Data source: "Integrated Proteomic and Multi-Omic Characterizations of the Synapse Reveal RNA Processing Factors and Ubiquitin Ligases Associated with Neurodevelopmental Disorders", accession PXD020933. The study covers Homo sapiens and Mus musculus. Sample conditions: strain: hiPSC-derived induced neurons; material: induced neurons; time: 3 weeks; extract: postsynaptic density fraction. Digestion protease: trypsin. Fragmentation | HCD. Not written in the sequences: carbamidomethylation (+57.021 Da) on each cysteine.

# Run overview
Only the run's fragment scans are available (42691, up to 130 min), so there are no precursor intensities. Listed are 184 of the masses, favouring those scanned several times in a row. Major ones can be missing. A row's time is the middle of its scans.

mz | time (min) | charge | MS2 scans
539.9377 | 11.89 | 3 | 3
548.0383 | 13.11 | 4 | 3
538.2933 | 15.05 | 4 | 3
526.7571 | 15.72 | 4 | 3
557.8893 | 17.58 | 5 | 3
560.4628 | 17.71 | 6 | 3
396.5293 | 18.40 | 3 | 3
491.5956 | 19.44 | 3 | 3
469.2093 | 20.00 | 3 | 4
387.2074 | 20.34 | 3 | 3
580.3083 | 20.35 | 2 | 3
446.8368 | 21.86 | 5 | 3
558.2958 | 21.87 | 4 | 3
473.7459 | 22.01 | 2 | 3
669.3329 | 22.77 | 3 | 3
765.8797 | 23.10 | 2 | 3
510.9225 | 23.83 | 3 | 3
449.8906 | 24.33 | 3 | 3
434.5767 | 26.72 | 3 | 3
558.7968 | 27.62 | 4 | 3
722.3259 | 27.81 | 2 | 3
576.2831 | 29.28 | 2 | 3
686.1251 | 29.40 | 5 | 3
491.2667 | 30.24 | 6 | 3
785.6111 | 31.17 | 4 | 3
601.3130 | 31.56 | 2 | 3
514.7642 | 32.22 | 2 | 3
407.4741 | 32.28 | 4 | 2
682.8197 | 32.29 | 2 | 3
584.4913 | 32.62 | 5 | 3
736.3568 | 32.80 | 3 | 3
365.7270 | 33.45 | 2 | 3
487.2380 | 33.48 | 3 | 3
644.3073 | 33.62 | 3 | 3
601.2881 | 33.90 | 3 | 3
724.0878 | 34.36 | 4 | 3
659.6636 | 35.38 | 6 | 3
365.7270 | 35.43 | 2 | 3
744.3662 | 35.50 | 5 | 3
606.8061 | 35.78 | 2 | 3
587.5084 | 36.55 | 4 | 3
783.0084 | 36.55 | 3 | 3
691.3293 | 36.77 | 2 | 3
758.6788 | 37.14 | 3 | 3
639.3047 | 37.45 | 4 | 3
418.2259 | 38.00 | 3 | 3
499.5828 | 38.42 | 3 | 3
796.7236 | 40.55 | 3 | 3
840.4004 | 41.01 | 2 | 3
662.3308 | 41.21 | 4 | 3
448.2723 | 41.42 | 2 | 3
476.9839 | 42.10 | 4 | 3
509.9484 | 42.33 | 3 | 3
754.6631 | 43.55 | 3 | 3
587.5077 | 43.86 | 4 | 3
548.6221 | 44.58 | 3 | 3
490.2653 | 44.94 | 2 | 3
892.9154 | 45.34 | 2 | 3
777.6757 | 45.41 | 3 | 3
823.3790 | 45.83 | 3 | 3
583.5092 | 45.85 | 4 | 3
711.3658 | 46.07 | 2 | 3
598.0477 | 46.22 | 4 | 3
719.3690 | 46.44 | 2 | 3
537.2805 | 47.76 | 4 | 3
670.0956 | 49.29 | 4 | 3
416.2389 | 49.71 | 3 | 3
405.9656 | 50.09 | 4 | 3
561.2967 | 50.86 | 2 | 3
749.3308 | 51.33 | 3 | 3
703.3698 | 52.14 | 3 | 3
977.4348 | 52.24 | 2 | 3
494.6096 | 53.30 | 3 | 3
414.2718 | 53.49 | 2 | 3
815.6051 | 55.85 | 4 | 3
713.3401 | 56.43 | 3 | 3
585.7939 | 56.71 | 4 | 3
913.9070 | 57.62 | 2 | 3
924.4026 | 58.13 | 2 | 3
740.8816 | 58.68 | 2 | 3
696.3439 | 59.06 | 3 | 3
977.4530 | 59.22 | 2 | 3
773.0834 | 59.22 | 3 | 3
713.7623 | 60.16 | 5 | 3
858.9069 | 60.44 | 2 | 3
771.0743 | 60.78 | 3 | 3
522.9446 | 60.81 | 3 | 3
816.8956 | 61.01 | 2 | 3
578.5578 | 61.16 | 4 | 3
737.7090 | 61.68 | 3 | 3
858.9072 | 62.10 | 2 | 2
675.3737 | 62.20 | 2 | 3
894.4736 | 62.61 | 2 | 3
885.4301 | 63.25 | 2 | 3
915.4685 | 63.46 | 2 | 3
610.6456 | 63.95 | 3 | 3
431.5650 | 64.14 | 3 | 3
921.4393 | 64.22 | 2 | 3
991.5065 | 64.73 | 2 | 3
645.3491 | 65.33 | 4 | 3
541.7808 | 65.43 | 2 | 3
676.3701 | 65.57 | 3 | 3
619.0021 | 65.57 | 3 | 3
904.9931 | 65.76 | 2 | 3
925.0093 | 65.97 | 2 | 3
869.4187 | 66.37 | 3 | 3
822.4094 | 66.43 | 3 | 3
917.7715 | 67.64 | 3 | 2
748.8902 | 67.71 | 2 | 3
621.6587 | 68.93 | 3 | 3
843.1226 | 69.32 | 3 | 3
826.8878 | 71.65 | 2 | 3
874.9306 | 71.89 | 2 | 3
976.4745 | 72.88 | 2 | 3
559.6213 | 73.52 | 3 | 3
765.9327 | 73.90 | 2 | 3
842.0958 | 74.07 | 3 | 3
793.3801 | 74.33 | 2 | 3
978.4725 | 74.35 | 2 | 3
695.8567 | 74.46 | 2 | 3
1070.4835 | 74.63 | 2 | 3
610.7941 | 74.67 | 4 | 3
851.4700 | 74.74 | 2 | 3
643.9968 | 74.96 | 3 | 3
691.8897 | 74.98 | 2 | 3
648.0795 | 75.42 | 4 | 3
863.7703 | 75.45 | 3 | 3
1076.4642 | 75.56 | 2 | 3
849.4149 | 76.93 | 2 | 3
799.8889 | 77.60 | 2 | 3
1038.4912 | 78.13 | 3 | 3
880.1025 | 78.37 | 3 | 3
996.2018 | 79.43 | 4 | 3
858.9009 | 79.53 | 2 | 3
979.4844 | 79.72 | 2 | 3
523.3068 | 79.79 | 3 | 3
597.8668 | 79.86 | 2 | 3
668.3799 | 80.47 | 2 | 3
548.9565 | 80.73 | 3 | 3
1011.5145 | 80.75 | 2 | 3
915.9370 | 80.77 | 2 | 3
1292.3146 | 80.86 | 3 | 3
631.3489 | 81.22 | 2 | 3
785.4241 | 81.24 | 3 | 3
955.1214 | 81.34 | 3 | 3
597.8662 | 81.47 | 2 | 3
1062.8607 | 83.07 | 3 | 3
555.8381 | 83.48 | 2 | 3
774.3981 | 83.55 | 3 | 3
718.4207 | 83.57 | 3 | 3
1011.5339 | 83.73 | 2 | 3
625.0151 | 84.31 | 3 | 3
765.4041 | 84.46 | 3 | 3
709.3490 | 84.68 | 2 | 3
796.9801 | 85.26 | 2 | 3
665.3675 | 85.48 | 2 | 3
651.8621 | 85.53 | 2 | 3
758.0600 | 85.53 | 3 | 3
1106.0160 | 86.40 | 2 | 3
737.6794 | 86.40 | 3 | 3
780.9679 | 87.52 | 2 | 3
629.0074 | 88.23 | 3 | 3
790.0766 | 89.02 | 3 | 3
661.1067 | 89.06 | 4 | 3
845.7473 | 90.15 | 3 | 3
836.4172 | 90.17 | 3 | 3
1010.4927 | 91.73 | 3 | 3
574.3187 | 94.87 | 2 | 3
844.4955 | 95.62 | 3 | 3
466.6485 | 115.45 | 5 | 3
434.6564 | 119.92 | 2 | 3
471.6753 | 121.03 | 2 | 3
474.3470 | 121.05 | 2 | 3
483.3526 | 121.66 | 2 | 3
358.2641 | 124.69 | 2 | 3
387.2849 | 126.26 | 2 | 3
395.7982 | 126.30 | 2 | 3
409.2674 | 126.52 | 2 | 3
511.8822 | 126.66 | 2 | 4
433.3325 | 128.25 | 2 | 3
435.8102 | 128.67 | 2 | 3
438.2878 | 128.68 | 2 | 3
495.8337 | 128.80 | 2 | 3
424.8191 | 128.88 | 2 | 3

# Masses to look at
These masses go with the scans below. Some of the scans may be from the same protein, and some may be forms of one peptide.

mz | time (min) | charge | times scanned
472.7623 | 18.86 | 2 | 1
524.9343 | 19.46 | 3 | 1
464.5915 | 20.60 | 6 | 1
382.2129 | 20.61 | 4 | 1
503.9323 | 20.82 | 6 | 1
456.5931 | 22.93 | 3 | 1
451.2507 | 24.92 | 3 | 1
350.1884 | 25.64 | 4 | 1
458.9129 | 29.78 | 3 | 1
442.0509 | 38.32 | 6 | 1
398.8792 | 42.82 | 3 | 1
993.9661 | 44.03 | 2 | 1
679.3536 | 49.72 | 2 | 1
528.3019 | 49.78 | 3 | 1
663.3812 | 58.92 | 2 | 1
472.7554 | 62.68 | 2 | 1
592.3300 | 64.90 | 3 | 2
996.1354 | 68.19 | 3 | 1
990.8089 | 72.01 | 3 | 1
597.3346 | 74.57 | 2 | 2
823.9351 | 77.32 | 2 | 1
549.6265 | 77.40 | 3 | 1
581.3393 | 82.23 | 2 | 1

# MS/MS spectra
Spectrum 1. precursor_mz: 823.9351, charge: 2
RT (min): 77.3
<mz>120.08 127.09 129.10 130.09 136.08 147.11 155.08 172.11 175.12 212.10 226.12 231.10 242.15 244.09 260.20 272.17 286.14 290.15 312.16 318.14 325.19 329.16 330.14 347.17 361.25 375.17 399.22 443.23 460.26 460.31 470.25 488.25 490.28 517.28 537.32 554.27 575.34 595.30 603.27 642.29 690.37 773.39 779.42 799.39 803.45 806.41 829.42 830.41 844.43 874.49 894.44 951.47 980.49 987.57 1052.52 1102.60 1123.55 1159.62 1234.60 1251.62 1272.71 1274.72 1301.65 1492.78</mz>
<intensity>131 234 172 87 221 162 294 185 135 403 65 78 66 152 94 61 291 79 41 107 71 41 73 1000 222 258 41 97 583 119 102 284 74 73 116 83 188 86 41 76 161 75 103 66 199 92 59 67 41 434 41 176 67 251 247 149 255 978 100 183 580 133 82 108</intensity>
Candidates:
#1 GPGYLGDIAIDDVTLK 0.99
Protein: MAM domain-containing glycosylphosphatidylinositol anchor protein 1 (MDGA1, Q8NFP4)
Fragment annotation: 347.17: a4; 1159.62: y11; 460.26: a5; 1272.71: y12; 874.49: y8; 212.10: b3; 155.08: b2; 286.14: internal LGD; 488.25: b5; 375.17: b4; 987.57: y9; 127.09: a2; 361.25: y3; 136.08: immonium Y; 803.45: y7; 575.34: y5; 129.10: y1-H2O; 147.11: y1; 690.37: y6; 1102.60: y10; 460.31: y4; 1492.78: y14; 318.14: internal PGY; 260.20: y2; 130.09: y1-NH3; 642.29: b7-H2O; 773.39: b8; 844.43: b9; 603.27: internal PGYLGD; 399.22: internal LGDI

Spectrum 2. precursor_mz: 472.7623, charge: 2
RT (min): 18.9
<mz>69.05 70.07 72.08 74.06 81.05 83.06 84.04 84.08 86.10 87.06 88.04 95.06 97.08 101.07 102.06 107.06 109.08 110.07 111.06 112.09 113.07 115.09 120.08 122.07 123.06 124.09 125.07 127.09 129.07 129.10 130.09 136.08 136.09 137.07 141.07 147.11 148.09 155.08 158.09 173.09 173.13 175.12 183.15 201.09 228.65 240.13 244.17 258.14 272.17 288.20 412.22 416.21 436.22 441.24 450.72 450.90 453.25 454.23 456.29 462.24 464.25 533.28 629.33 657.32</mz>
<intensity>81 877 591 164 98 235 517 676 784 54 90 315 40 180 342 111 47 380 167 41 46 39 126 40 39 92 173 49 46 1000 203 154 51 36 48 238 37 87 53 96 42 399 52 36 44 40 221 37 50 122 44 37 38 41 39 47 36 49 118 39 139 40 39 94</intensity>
Candidates:
#1 TGVSAPSGIR 0.55
#2 none of these 0.45
Protein: Basic helix-loop-helix ARNT-like protein 2 (Bmal2, Q2VPD4, Mus musculus), if the peptide is right
Fragment annotation: 70.07: immonium P; 86.10: immonium L/I; 72.08: immonium V; 175.12: y1; 74.06: a1; 464.25: prec-NH3 2+; 288.20: y2; 657.32: b8; 158.09: y1-NH3; 141.07: b2-H2O; 112.09: immonium R-NH3; 240.13: b3-H2O; 629.33: a8; 258.14: b3; 416.21: b5

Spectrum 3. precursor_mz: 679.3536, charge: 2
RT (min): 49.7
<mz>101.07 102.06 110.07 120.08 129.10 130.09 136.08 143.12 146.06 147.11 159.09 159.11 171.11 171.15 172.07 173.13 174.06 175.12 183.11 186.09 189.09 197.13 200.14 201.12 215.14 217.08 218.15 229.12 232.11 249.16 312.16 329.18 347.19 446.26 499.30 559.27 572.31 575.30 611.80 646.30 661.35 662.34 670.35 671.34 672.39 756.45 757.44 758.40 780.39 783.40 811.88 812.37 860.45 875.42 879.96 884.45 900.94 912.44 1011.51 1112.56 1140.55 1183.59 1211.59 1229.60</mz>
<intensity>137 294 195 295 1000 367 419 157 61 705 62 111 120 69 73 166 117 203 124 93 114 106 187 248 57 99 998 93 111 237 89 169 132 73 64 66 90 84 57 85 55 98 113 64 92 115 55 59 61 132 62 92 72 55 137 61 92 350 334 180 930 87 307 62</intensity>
Candidates:
#1 [Gln->pyro-Glu]-QISSLRDEVEAK 0.99
Protein: Kinesin-1 heavy chain (KIF5B, P33176)
Fragment annotation: 129.10: y1-H2O; 218.15: y2; 1140.55: b10; 147.11: y1; 130.09: y1-NH3; 912.44: b8; 1011.51: b9; 1211.59: b11; 102.06: immonium E; 201.12: y2-NH3; 200.14: y2-H2O; 1112.56: a10; 329.18: y3-H2O; 101.07: immonium Q; 347.19: y3; 783.40: b7; 670.35: prec-H2O 2+; 197.13: a2; 229.12: internal EV; 312.16: b3; 1183.59: a11; 575.30: y5; 446.26: y4; 884.45: a8

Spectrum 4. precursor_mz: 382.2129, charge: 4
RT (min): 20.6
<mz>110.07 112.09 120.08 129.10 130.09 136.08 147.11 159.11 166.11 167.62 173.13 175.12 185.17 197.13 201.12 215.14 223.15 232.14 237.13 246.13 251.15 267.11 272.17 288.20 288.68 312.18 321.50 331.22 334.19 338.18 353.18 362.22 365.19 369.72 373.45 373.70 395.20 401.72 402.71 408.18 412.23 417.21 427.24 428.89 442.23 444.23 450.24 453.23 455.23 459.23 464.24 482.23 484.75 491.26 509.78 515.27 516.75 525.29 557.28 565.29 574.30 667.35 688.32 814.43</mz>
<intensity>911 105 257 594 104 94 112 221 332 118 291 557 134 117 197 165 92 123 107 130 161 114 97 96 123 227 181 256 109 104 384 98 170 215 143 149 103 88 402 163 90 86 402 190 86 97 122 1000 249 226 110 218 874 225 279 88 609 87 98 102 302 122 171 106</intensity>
Candidates:
#1 KLHELTVMQDRR 0.99
Protein: Kinesin-1 heavy chain (KIF5B, P33176)
Fragment annotation: 453.23: y7 2+; 110.07: immonium H; 175.12: y1; 402.71: y6 2+; 353.18: y5 2+; 166.11: y2 2+; 173.13: internal TV-CO; 509.78: y8 2+; 331.22: y2; 491.26: b4-NH3; 201.12: internal TV; 428.89: y10 3+; 688.32: y5-NH3; 215.14: internal LT; 251.15: internal LH; 246.13: b4-NH3 2+; 667.35: b11-H2O 2+; 197.13: internal LT-H2O; 267.11: internal HE; 112.09: immonium R-NH3; 565.29: y9-H2O 2+; 557.28: y4-NH3; 362.22: b3-NH3; 444.23: y7-H2O 2+; 223.15: internal LH-CO

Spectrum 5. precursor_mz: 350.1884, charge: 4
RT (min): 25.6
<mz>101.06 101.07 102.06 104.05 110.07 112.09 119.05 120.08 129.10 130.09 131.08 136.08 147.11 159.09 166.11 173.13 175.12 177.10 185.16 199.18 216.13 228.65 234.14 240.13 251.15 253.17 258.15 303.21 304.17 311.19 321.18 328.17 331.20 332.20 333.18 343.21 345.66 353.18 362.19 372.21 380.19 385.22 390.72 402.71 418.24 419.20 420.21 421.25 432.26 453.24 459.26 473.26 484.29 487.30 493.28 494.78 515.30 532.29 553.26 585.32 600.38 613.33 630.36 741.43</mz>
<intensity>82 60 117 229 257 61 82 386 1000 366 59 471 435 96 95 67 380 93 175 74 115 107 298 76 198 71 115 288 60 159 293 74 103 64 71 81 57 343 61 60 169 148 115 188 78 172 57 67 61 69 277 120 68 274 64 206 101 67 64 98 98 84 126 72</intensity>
Against scan 4, this peptide measures about 128.10 Da lighter. Recurring here: that scan's y1, y2 2+, y5 2+, y6 2+ and y7 2+.
Candidates:
#1 LHELTVMQDRR 0.95
Protein: Kinesin-1 heavy chain (KIF5B, P33176)
Fragment annotation: 175.12: y1; 353.18: y5 2+; 110.07: immonium H; 104.05: immonium M; 251.15: b2; 402.71: y6 2+; 380.19: b3; 102.06: immonium E; 166.11: y2 2+; 453.24: y7 2+; 493.28: b4; 362.19: b3-H2O; 112.09: immonium R-NH3; 101.07: immonium Q
Probably co-isolated: LRDVEKGFMSSK (4+), giving 147.11: y1; 234.14: y2; 321.18: y3; 385.22: b3; 484.29: b4; 613.33: b5; 741.43: b6

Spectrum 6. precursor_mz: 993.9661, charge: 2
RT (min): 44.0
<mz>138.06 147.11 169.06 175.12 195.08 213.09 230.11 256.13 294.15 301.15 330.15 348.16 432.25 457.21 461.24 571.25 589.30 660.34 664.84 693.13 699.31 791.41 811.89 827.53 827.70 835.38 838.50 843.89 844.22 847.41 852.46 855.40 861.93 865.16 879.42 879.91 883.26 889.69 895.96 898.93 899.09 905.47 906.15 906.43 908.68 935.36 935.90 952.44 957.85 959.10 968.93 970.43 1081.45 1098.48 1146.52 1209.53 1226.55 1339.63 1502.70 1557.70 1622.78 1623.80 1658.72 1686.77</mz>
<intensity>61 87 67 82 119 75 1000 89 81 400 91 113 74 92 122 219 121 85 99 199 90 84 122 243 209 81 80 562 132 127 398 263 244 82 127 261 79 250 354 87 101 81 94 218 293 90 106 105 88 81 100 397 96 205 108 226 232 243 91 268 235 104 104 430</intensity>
Candidates:
#1 TQAPSYLQQN[Deamidated]GVQNYM[Oxidation]K 0.99
Protein: Cullin-5 (CUL5, Q93034)
Fragment annotation: 230.11: b2; 843.89: y14 2+; 1686.77: y14; 301.15: b3; 970.43: y8; 855.40: y7; 1339.63: y11; 1622.78: y14-CH4SO; 1226.55: y10; 1209.53: y10-NH3; 571.25: y4; 906.43: y8-CH4SO; 1098.48: y9; 847.41: y15-CH4SO 2+; 879.42: y15 2+; 811.89: y14-CH4SO 2+; 461.24: internal PSYL; 589.30: internal PSYLQ; 348.16: internal PSY; 1081.45: y9-NH3; 457.21: y3; 1502.70: y12; 699.31: y5; 256.13: internal APS; 147.11: y1; 791.41: y7-CH4SO; 835.38: y14-NH3 2+; 294.15: y2; 213.09: b2-NH3

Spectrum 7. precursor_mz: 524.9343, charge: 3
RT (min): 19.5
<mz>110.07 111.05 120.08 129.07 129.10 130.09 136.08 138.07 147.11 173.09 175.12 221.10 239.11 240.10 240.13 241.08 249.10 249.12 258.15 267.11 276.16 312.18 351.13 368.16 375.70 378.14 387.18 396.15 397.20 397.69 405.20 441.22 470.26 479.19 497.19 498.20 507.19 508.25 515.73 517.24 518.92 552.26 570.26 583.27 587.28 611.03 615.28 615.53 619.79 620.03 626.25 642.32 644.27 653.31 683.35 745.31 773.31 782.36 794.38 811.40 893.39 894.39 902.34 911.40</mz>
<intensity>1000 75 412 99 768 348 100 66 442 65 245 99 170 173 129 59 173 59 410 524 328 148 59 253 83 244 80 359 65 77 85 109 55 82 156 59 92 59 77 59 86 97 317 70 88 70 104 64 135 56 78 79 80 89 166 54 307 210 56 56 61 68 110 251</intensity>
Candidates: not identified

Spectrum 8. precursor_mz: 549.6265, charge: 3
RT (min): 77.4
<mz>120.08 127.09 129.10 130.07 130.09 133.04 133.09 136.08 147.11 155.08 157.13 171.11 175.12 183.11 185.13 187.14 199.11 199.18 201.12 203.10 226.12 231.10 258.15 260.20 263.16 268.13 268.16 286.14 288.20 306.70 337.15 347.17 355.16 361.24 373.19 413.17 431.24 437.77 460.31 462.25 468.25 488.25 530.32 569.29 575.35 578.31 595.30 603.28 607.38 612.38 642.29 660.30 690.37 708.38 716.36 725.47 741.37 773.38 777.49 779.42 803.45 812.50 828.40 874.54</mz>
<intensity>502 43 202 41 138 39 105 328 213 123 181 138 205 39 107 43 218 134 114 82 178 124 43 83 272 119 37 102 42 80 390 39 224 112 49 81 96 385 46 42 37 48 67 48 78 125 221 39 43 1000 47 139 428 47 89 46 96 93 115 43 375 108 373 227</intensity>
The same neutral mass as scan 1, in a different charge state and at about the same time. Shared peaks include scan 1's b8, y1, y2, y3, y4, y5, y6 and y7.
Candidates:
#1 GPGYLGDIAIDDVTLK 0.99
Protein: MAM domain-containing glycosylphosphatidylinositol anchor protein 1 (MDGA1, Q8NFP4)
Fragment annotation: 690.37: y6; 803.45: y7; 136.08: immonium Y; 147.11: y1; 129.10: y1-H2O; 660.30: b7; 130.09: y1-NH3; 155.08: b2; 361.24: y3; 286.14: internal LGD; 773.38: b8; 260.20: y2; 575.35: y5; 488.25: b5; 642.29: b7-H2O; 460.31: y4; 127.09: a2; 603.28: internal PGYLGD

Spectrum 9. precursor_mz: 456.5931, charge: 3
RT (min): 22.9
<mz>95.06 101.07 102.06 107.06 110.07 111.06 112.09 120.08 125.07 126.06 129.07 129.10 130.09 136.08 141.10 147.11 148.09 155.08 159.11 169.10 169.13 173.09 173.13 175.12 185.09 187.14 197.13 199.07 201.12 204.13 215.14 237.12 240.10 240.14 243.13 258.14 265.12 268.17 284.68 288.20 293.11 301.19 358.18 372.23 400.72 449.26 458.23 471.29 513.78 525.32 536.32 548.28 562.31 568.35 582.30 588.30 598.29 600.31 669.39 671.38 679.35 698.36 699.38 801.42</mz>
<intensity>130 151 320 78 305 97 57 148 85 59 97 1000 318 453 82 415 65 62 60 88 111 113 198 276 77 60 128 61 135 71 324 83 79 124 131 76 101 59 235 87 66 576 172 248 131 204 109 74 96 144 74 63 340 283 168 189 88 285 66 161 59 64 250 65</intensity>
Candidates:
#1 SRAPTSVTPVAPGK 0.99
Protein: mRNA-decapping enzyme 1B (DCP1B, Q8IZD4)
Fragment annotation: 129.10: y1-H2O; 301.19: y3; 147.11: y1; 130.09: y1-NH3; 600.31: b6; 568.35: y6; 699.38: b7; 372.23: y4; 284.68: y6 2+; 582.30: b6-H2O; 671.38: a7; 400.72: b8 2+; 471.29: y5; 204.13: y2; 669.39: y7; 268.17: internal PVA; 112.09: immonium R-NH3

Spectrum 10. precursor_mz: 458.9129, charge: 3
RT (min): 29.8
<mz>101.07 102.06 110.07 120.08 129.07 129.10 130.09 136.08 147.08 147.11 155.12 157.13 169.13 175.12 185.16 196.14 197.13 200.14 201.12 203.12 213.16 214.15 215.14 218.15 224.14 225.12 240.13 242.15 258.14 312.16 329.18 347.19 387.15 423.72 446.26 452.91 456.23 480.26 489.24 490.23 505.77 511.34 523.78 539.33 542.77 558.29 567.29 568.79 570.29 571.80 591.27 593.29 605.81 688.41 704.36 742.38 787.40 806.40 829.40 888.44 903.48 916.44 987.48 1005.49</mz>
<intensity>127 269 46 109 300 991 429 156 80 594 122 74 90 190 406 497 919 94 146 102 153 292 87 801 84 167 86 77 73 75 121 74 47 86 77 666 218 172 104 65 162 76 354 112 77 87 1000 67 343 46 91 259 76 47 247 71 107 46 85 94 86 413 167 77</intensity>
Against scan 3, the neutral mass is about 17.02 Da heavier. The peaks in common include scan 3's y1, y2, y3 and y4. Shifted by that mass: scan 3's b3 to 329.18.
Candidates:
#1 QISSLRDEVEAK 0.99
Protein: Kinesin-1 heavy chain (KIF5B, P33176)
Fragment annotation: 567.29: y10 2+; 129.10: y1-H2O; 218.15: y2; 452.91: prec-H2O 3+; 147.11: y1; 130.09: y1-NH3; 523.78: y9 2+; 570.29: b10-H2O 2+; 214.15: a2; 102.06: immonium E; 456.23: b8-H2O 2+; 480.26: y8 2+; 225.12: b2-NH3; 505.77: b9-H2O 2+; 201.12: y2-NH3; 101.07: a1; 329.18: b3; 200.14: y2-H2O; 558.29: y10-H2O 2+; 423.72: y7 2+; 829.40: y7-NH3; 224.14: b2-H2O; 446.26: y4; 242.15: b2; 605.81: b11-H2O 2+; 312.16: b3-NH3; 347.19: y3

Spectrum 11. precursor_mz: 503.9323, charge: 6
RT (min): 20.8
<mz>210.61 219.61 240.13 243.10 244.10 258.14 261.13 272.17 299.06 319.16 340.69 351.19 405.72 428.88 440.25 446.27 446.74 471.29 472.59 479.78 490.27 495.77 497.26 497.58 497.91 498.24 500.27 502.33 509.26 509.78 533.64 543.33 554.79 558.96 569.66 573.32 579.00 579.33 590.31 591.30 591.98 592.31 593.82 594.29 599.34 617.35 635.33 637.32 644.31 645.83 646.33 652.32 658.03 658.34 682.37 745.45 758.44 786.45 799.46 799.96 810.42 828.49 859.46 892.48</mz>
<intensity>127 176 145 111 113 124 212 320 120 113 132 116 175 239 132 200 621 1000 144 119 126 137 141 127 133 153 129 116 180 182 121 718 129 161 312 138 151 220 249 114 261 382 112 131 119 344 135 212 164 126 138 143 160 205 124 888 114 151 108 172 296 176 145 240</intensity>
Candidates:
#1 RGHSAQIAKPIRPGQHPAAS[Phospho]PTHPSAIR 0.75
#2 none of these 0.25
Protein: Kinesin-1 heavy chain (KIF5B, P33176), if the peptide is right
Fragment annotation: 543.33: y5; 272.17: y5 2+; 428.88: y12 3+; 579.33: b16 3+ M+1; 637.32: b6; 658.34: y18 3+; 446.27: y4; 509.78: y10-H3PO4 2+; 509.26: b5; 219.61: b4 2+; 799.96: b15 2+ M+1; 579.00: b16 3+; 240.13: internal PAA; 340.69: y6 2+; 594.29: y11 2+; 210.61: b4-H2O 2+; 351.19: b3; 319.16: b6 2+; 593.82: y12-H3PO4 2+; 799.46: b15 2+

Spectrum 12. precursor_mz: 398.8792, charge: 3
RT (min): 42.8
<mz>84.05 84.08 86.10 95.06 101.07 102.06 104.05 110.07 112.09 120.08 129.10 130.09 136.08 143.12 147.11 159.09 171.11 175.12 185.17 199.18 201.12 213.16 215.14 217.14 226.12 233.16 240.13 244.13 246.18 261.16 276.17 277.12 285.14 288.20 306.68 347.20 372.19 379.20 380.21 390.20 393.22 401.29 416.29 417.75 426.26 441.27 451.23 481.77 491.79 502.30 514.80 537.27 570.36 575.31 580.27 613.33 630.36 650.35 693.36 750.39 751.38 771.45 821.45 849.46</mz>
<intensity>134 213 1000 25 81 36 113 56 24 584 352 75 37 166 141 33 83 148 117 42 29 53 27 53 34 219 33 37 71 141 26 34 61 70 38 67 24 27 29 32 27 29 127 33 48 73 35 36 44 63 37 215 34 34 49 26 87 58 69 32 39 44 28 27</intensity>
Candidates:
#1 MLEKLEFER 0.99
Protein: E3 ubiquitin-protein ligase LRSAM1 (LRSAM1, Q6UWE0)
Fragment annotation: 86.10: immonium L/I; 120.08: immonium F; 84.08: immonium K-NH3; 175.12: y1; 84.05: immonium E-H2O; 104.05: immonium M; 693.36: y5; 217.14: a2; 580.27: y4; 102.06: immonium E; 451.23: y3; 226.12: y3 2+; 390.20: internal LEF; 821.45: y6; 112.09: immonium R-NH3

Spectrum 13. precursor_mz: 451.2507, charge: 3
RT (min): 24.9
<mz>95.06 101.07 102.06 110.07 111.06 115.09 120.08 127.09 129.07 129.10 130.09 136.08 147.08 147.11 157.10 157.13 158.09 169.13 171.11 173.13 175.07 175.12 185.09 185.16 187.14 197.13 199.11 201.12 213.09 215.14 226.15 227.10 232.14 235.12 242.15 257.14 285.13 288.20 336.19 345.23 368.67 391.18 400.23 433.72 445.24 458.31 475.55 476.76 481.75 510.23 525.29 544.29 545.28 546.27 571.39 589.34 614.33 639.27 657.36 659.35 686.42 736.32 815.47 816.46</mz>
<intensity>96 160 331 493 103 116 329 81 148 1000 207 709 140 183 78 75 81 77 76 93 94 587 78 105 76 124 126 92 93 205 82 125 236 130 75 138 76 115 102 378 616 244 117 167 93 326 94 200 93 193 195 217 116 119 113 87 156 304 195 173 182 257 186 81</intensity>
Candidates:
#1 SSKPHEDIIGIR 0.99
Protein: Phosphatidylinositide phosphatase SAC2 (INPP5F, Q9Y2H2)
Fragment annotation: 175.12: y1; 110.07: immonium H; 345.23: y3; 102.06: immonium E; 458.31: y4; 391.18: b7 2+; 476.76: y8 2+; 525.29: y9 2+; 815.47: y7; 686.42: y6; 147.08: a2; 288.20: y2; 571.39: y5; 175.07: b2; 445.24: prec-H2O 3+; 589.34: y10 2+; 158.09: y1-NH3

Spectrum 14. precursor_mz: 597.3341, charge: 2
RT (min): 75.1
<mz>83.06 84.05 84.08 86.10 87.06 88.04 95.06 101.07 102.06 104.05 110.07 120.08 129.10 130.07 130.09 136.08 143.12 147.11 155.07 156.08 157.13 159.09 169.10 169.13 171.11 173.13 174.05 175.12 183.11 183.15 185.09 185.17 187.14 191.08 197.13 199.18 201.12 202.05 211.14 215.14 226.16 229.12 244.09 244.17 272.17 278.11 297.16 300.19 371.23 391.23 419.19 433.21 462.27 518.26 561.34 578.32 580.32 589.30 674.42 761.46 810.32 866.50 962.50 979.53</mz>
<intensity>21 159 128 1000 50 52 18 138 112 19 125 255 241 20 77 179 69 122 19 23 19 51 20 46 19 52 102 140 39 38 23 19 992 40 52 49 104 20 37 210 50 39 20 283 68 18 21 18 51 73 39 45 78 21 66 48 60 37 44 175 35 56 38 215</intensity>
Candidates:
#1 TLW[Dioxidation]SLVAFPK 0.90
Protein: Cullin-5 (CUL5, Q93034)
Fragment annotation: 86.10: immonium L/I; 187.14: a2; 244.17: y2; 120.08: immonium F; 129.10: y1-H2O; 979.53: y8; 215.14: b2; 761.46: y7; 84.08: immonium K-NH3; 147.11: y1; 201.12: internal SL; 462.27: y4; 130.09: y1-NH3; 391.23: y3; 143.12: internal VA-CO; 561.34: y5; 173.13: internal SL-CO; 197.13: b2-H2O; 159.09: immonium W; 371.23: internal SLVA; 226.16: y2-H2O; 433.21: b3; 674.42: y6; 419.19: internal LW[Dioxidation]S; 183.11: internal SL-H2O; 962.50: y8-NH3; 518.26: internal W[Dioxidation]SLV; 171.11: internal VA; 300.19: internal SLV

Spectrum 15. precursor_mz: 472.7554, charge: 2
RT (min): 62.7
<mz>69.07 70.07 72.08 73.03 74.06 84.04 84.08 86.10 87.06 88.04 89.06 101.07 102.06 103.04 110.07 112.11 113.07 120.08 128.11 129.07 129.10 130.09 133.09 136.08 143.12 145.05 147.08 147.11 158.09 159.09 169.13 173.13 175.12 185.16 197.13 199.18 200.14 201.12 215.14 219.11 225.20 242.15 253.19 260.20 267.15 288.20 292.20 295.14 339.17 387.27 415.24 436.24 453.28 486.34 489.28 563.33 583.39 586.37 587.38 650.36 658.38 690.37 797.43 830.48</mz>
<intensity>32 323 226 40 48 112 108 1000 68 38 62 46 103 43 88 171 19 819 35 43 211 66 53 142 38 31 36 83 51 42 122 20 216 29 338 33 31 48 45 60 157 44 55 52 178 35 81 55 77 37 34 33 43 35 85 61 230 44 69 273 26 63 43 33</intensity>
Candidates:
#1 FFSGIFAR 0.98
Protein: Arf-GAP with GTPase, ANK repeat and PH domain-containing protein 1 (Agap1, E9Q3K3, Mus musculus)
Fragment annotation: 86.10: immonium L/I; 120.08: immonium F; 650.36: y6; 175.12: y1; 267.15: a2; 563.33: y5; 295.14: b2; 158.09: y1-NH3; 797.43: y7

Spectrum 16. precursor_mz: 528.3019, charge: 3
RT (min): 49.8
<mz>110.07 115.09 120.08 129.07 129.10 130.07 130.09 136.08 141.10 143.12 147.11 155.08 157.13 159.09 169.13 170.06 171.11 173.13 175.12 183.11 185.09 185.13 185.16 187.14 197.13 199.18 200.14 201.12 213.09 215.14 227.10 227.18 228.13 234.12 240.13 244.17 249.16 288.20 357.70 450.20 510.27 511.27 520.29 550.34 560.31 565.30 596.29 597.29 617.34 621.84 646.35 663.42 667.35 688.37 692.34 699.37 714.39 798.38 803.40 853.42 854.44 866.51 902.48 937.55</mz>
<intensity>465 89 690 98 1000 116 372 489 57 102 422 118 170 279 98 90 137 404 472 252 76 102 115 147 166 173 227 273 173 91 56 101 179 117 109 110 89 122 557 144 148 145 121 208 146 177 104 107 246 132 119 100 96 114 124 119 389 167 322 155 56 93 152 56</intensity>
Candidates:
#1 QVIINLVDQAGREK 0.99
Protein: Phosphatidylinositide phosphatase SAC2 (INPP5F, Q9Y2H2)
Fragment annotation: 129.10: y1-H2O; 147.11: y1; 130.09: y1-NH3; 803.40: y7; 200.14: a2; 550.34: b5-H2O; 228.13: b2; 565.30: y10 2+; 902.48: y8; 560.31: y5; 621.84: y11 2+; 688.37: y6; 663.42: b6-H2O

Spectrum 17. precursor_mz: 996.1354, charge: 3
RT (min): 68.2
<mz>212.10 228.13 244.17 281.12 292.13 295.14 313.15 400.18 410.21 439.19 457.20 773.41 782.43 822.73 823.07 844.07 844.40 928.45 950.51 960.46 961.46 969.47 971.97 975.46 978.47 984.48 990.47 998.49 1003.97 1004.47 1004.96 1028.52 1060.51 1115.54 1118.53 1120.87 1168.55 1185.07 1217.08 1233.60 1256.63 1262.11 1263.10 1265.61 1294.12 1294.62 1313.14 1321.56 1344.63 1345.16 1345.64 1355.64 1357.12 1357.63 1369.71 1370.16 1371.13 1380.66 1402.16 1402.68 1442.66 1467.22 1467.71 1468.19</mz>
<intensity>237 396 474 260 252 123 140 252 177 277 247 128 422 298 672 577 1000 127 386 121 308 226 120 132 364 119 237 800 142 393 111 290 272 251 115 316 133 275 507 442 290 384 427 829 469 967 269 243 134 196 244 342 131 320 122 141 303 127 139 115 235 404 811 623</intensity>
Candidates:
#1 SPNTGPPTDISGTPEGYYM[Oxidation]FIETSRPR 0.90
Protein: MAM domain-containing glycosylphosphatidylinositol anchor protein 1 (MDGA1, Q8NFP4)
Fragment annotation: 1294.62: y23 2+ M+1; 1265.61: y22 2+; 1217.08: y21 2+; 1294.12: y23 2+; 1233.60: y22-CH4SO 2+; 1262.11: y23-CH4SO 2+; 1028.52: y18-CH4SO 2+; 439.19: b5-H2O; 1185.07: y21-CH4SO 2+; 1060.51: y18 2+; 281.12: b3-H2O; 400.18: b4; 457.20: b5; 990.47: prec-NH3 3+; 1003.97: y17 2+; 1344.63: y24 2+; 1168.55: y20 2+; 928.45: y16-CH4SO 2+; 960.46: y16 2+; 971.97: y17-CH4SO 2+

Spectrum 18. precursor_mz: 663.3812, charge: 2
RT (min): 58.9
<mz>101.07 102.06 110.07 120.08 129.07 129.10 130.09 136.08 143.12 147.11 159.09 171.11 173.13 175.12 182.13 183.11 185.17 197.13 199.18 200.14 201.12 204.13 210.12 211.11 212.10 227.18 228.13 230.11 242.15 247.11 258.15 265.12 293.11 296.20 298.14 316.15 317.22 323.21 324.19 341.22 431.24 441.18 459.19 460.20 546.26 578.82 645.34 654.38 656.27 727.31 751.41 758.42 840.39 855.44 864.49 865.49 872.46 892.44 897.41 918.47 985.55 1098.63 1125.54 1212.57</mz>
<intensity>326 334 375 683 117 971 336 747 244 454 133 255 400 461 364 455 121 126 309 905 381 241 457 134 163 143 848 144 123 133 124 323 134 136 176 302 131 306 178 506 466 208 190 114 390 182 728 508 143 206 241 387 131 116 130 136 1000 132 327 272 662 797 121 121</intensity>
Relative to scan 16, this peptide measures about 257.14 Da lighter. Shared peaks include scan 16's b2. Moved by the same mass: that scan's y6 to 431.24 (y4 here), y7 to 546.26 (y5 here), y8 to 645.34 (y6 here).
Candidates:
#1 QVIINLVDQAGR 0.99
Protein: Phosphatidylinositide phosphatase SAC2 (INPP5F, Q9Y2H2)
Fragment annotation: 872.46: y8; 200.14: a2; 228.13: b2; 1098.63: y10; 645.34: y6; 985.55: y9; 654.38: prec-H2O 2+; 341.22: b3; 431.24: y4; 175.12: y1; 210.12: b2-H2O; 546.26: y5; 758.42: y7; 101.07: a1; 199.18: internal II-CO; 323.21: b3-H2O; 324.19: b3-NH3; 227.18: internal II; 211.11: b2-NH3; 129.07: internal AG; 855.44: y8-NH3
Probably co-isolated: ISDLGLACDFSK (2+), giving 147.11: y1; 201.12: b2; 316.15: b3; 727.31: y6; 840.39: y7; 897.41: y8

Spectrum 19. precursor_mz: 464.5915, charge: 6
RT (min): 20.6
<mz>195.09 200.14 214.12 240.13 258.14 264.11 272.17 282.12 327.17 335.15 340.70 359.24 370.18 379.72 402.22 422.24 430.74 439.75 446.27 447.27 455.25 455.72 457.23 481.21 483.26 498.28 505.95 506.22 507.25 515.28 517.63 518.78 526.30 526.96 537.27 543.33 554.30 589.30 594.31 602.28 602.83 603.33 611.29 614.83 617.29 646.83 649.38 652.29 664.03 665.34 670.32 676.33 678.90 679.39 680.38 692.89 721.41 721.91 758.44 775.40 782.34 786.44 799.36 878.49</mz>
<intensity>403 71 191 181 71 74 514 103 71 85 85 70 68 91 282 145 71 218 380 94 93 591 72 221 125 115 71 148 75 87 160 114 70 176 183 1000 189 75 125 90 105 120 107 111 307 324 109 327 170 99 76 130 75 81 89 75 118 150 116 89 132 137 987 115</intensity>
Candidates:
#1 GHSAQIAKPIRPGQHPAASPTHPSAIR 0.99
Protein: Kinesin-1 heavy chain (KIF5B, P33176)
Fragment annotation: 543.33: y5; 272.17: y5 2+; 195.09: b2; 446.27: y4; 402.22: y12 3+; 481.21: b5; 439.75: y8 2+; 554.30: y11 2+; 240.13: internal PAA; 526.96: b15 3+; 664.03: y19 3+; 721.91: b14 2+ M+1; 483.26: y9 2+; 594.31: b6; 721.41: b14 2+; 878.49: y8; 518.78: y10 2+; 602.83: y12 2+; 282.12: b3; 665.34: b7; 680.38: y6; 335.15: b4-H2O; 340.70: y6 2+; 264.11: b3-H2O; 327.17: internal PAAS; 200.14: internal AK; 430.74: y8-H2O 2+; 359.24: y3; 526.30: y5-NH3

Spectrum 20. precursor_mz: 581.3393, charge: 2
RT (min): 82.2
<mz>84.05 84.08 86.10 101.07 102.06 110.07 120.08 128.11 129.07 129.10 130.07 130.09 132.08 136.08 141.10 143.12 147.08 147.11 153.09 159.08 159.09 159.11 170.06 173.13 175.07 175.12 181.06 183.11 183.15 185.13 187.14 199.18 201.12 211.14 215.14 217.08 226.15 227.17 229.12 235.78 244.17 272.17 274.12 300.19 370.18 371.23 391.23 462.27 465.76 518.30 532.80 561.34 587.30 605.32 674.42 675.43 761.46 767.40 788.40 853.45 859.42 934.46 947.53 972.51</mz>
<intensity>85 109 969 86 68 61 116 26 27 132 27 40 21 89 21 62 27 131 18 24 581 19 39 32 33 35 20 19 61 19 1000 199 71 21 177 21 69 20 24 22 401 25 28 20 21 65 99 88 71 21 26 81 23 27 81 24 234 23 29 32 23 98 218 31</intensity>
Against scan 14, the neutral mass is about 31.99 Da lighter. The peaks in common include that scan's b2, y1, y2, y3, y4, y5, y6 and y7. Moved by the same mass: scan 14's y8 to 947.53.
Candidates:
#1 TLWSLVAFPK 0.99
Protein: Cullin-5 (CUL5, Q93034)
Fragment annotation: 187.14: a2; 86.10: immonium L/I; 159.09: immonium W; 244.17: y2; 761.46: y7; 947.53: y8; 215.14: b2; 129.10: y1-H2O; 147.11: y1; 120.08: immonium F; 84.08: immonium K-NH3; 391.23: y3; 462.27: y4; 674.42: y6; 561.34: y5; 201.12: internal SL; 465.76: y8-NH3 2+; 226.15: y2-H2O; 371.23: internal SLVA; 130.09: y1-NH3; 173.13: internal SL-CO; 274.12: internal WS; 300.19: internal SLV; 183.11: internal SL-H2O

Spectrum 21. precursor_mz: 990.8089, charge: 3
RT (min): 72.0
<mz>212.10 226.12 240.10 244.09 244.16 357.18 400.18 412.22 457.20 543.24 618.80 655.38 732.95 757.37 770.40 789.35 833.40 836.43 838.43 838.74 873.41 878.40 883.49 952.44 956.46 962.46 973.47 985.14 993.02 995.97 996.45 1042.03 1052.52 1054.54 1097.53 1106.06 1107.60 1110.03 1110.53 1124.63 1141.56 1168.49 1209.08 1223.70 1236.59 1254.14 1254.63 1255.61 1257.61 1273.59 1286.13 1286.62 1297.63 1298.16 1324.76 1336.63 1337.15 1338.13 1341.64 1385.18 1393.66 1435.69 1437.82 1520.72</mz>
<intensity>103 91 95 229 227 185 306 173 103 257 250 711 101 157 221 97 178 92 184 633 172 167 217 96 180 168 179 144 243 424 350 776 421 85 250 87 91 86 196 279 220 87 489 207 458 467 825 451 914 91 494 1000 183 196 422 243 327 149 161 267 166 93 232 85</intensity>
Against scan 17, this peptide measures about 15.98 Da lighter. Shared peaks include scan 17's b4 and b5. Moved by the same mass, divided by the ion's charge: scan 17's y17 2+ to 995.97, y18 2+ to 1052.52, y21 2+ to 1209.08, y22 2+ to 1257.61, y23 2+ to 1286.13.
Candidates:
#1 SPNTGPPTDISGTPEGYYMFIETSRPR 0.90
Protein: MAM domain-containing glycosylphosphatidylinositol anchor protein 1 (MDGA1, Q8NFP4)
Fragment annotation: 1286.62: y23 2+ M+1; 1257.61: y22 2+; 1286.13: y23 2+; 1209.08: y21 2+; 995.97: y17 2+; 1052.52: y18 2+; 400.18: b4; 1336.63: y24 2+; 1110.53: y19 2+ M+1; 873.41: y14 2+; 962.46: b10-H2O; 1393.66: y25 2+; 985.14: prec-NH3 3+; 457.20: b5; 952.44: y16 2+; 1110.03: y19 2+

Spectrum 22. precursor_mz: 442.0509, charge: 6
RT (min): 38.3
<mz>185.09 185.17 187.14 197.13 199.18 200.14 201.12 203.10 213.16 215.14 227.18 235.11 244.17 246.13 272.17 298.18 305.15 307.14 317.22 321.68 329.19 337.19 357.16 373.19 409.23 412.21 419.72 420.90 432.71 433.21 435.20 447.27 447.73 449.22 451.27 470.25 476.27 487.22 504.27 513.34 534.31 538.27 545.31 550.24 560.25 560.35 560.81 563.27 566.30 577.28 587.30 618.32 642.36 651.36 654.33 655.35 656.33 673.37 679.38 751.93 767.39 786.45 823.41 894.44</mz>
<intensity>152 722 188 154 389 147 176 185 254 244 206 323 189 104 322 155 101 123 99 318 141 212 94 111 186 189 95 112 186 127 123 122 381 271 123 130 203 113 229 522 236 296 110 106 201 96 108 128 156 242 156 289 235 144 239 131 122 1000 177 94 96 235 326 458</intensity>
Candidates:
#1 YRDAGLHCLELGHTGEAGPHAMVR 0.90
Protein: Phosphoribosylformylglycinamidine synthase (PFAS, O15067)
Fragment annotation: 476.27: y4; 563.27: y11 2+; 435.20: b3; 487.22: b8 2+; 767.39: y7; 419.72: y8 2+
Probably co-isolated: TTLLAGDIEHPR (3+), giving 203.10: b2; 272.17: y2; 409.23: y3; 538.27: y4; 823.41: y7; 894.44: y8

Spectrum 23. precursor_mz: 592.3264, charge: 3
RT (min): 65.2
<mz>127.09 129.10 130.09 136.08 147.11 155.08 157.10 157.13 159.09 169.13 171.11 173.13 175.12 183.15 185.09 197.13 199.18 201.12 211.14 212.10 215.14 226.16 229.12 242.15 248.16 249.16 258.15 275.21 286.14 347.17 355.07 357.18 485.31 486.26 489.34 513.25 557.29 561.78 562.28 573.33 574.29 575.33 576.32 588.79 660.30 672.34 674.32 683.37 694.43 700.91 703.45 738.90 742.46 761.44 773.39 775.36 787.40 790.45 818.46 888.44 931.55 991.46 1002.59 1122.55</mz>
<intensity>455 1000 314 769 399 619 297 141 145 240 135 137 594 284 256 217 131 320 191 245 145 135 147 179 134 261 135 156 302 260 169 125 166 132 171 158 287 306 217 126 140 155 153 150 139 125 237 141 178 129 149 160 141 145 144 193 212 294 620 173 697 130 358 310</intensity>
Relative to scan 8, the neutral mass is about 128.10 Da heavier. The peaks in common include that scan's b2, b7, b8 and y1. Moved by the same mass: scan 8's y3 to 489.34 (y4 here), y6 to 818.46 (y7 here), y7 to 931.55 (y8 here).
Candidates:
#1 GPGYLGDIAIDDVTLKK 0.99
Protein: MAM domain-containing glycosylphosphatidylinositol anchor protein 1 (MDGA1, Q8NFP4)
Fragment annotation: 129.10: y1-H2O; 136.08: immonium Y; 931.55: y8; 818.46: y7; 155.08: b2; 127.09: a2; 147.11: y1; 1002.59: y9; 130.09: y1-NH3; 286.14: internal LGD; 212.10: b3; 489.34: y4; 275.21: y2; 773.39: b8; 660.30: b7; 700.91: y13 2+; 357.18: internal GDIA

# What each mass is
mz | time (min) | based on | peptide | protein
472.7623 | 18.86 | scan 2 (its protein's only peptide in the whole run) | TGVSAPSGIR (uncertain) | Bmal2, if the peptide is right (rests on one peptide)
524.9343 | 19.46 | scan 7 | unknown | -
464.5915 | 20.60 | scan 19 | GHSAQIAKPIRPGQHPAASPTHPSAIR | KIF5B
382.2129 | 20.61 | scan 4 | KLHELTVMQDRR | KIF5B
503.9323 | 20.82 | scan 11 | RGHSAQIAKPIRPGQHPAAS[Phospho]PTHPSAIR (uncertain) | KIF5B, if the peptide is right
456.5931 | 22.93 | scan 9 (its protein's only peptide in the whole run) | SRAPTSVTPVAPGK | DCP1B (rests on one peptide)
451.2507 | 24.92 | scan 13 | SSKPHEDIIGIR | INPP5F
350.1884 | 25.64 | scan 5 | LHELTVMQDRR | KIF5B
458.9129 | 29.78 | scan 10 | QISSLRDEVEAK | KIF5B
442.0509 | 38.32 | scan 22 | YRDAGLHCLELGHTGEAGPHAMVR | PFAS
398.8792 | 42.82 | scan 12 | MLEKLEFER | LRSAM1
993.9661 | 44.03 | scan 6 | TQAPSYLQQN[Deamidated]GVQNYM[Oxidation]K | CUL5
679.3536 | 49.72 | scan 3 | [Gln->pyro-Glu]-QISSLRDEVEAK | KIF5B
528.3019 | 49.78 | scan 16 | QVIINLVDQAGREK | INPP5F
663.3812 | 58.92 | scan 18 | QVIINLVDQAGR | INPP5F
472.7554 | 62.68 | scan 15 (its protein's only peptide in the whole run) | FFSGIFAR | Agap1 (rests on one peptide)
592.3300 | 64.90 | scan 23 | GPGYLGDIAIDDVTLKK | MDGA1
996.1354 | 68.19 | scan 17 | SPNTGPPTDISGTPEGYYM[Oxidation]FIETSRPR | MDGA1
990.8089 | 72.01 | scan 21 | SPNTGPPTDISGTPEGYYMFIETSRPR | MDGA1
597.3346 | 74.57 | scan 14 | TLW[Dioxidation]SLVAFPK | CUL5
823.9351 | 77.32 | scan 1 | GPGYLGDIAIDDVTLK | MDGA1
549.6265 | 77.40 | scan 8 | GPGYLGDIAIDDVTLK | MDGA1
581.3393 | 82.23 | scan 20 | TLWSLVAFPK | CUL5

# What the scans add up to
- Scans 1, 8, 17, 21 and 23: 3 peptides of MAM domain-containing glycosylphosphatidylinositol anchor protein 1 (MDGA1, Q8NFP4). These scans cover residues 786-812 and 897-913 of its 955 residues.
- Scans 3, 4, 5, 10 and 19: 4 peptides of Kinesin-1 heavy chain (KIF5B, P33176). These scans cover residues 715-726, 764-775 and 915-941 of its 963 residues. Scan 11 may belong here too.
- Scans 6, 14 and 20: 2 peptides of Cullin-5 (CUL5, Q93034). These scans cover residues 216-232 and 633-642 of its 780 residues.
- Scans 13, 16 and 18: 3 peptides of Phosphatidylinositide phosphatase SAC2 (INPP5F, Q9Y2H2). These scans cover residues 372-385 and 752-763 of its 1132 residues.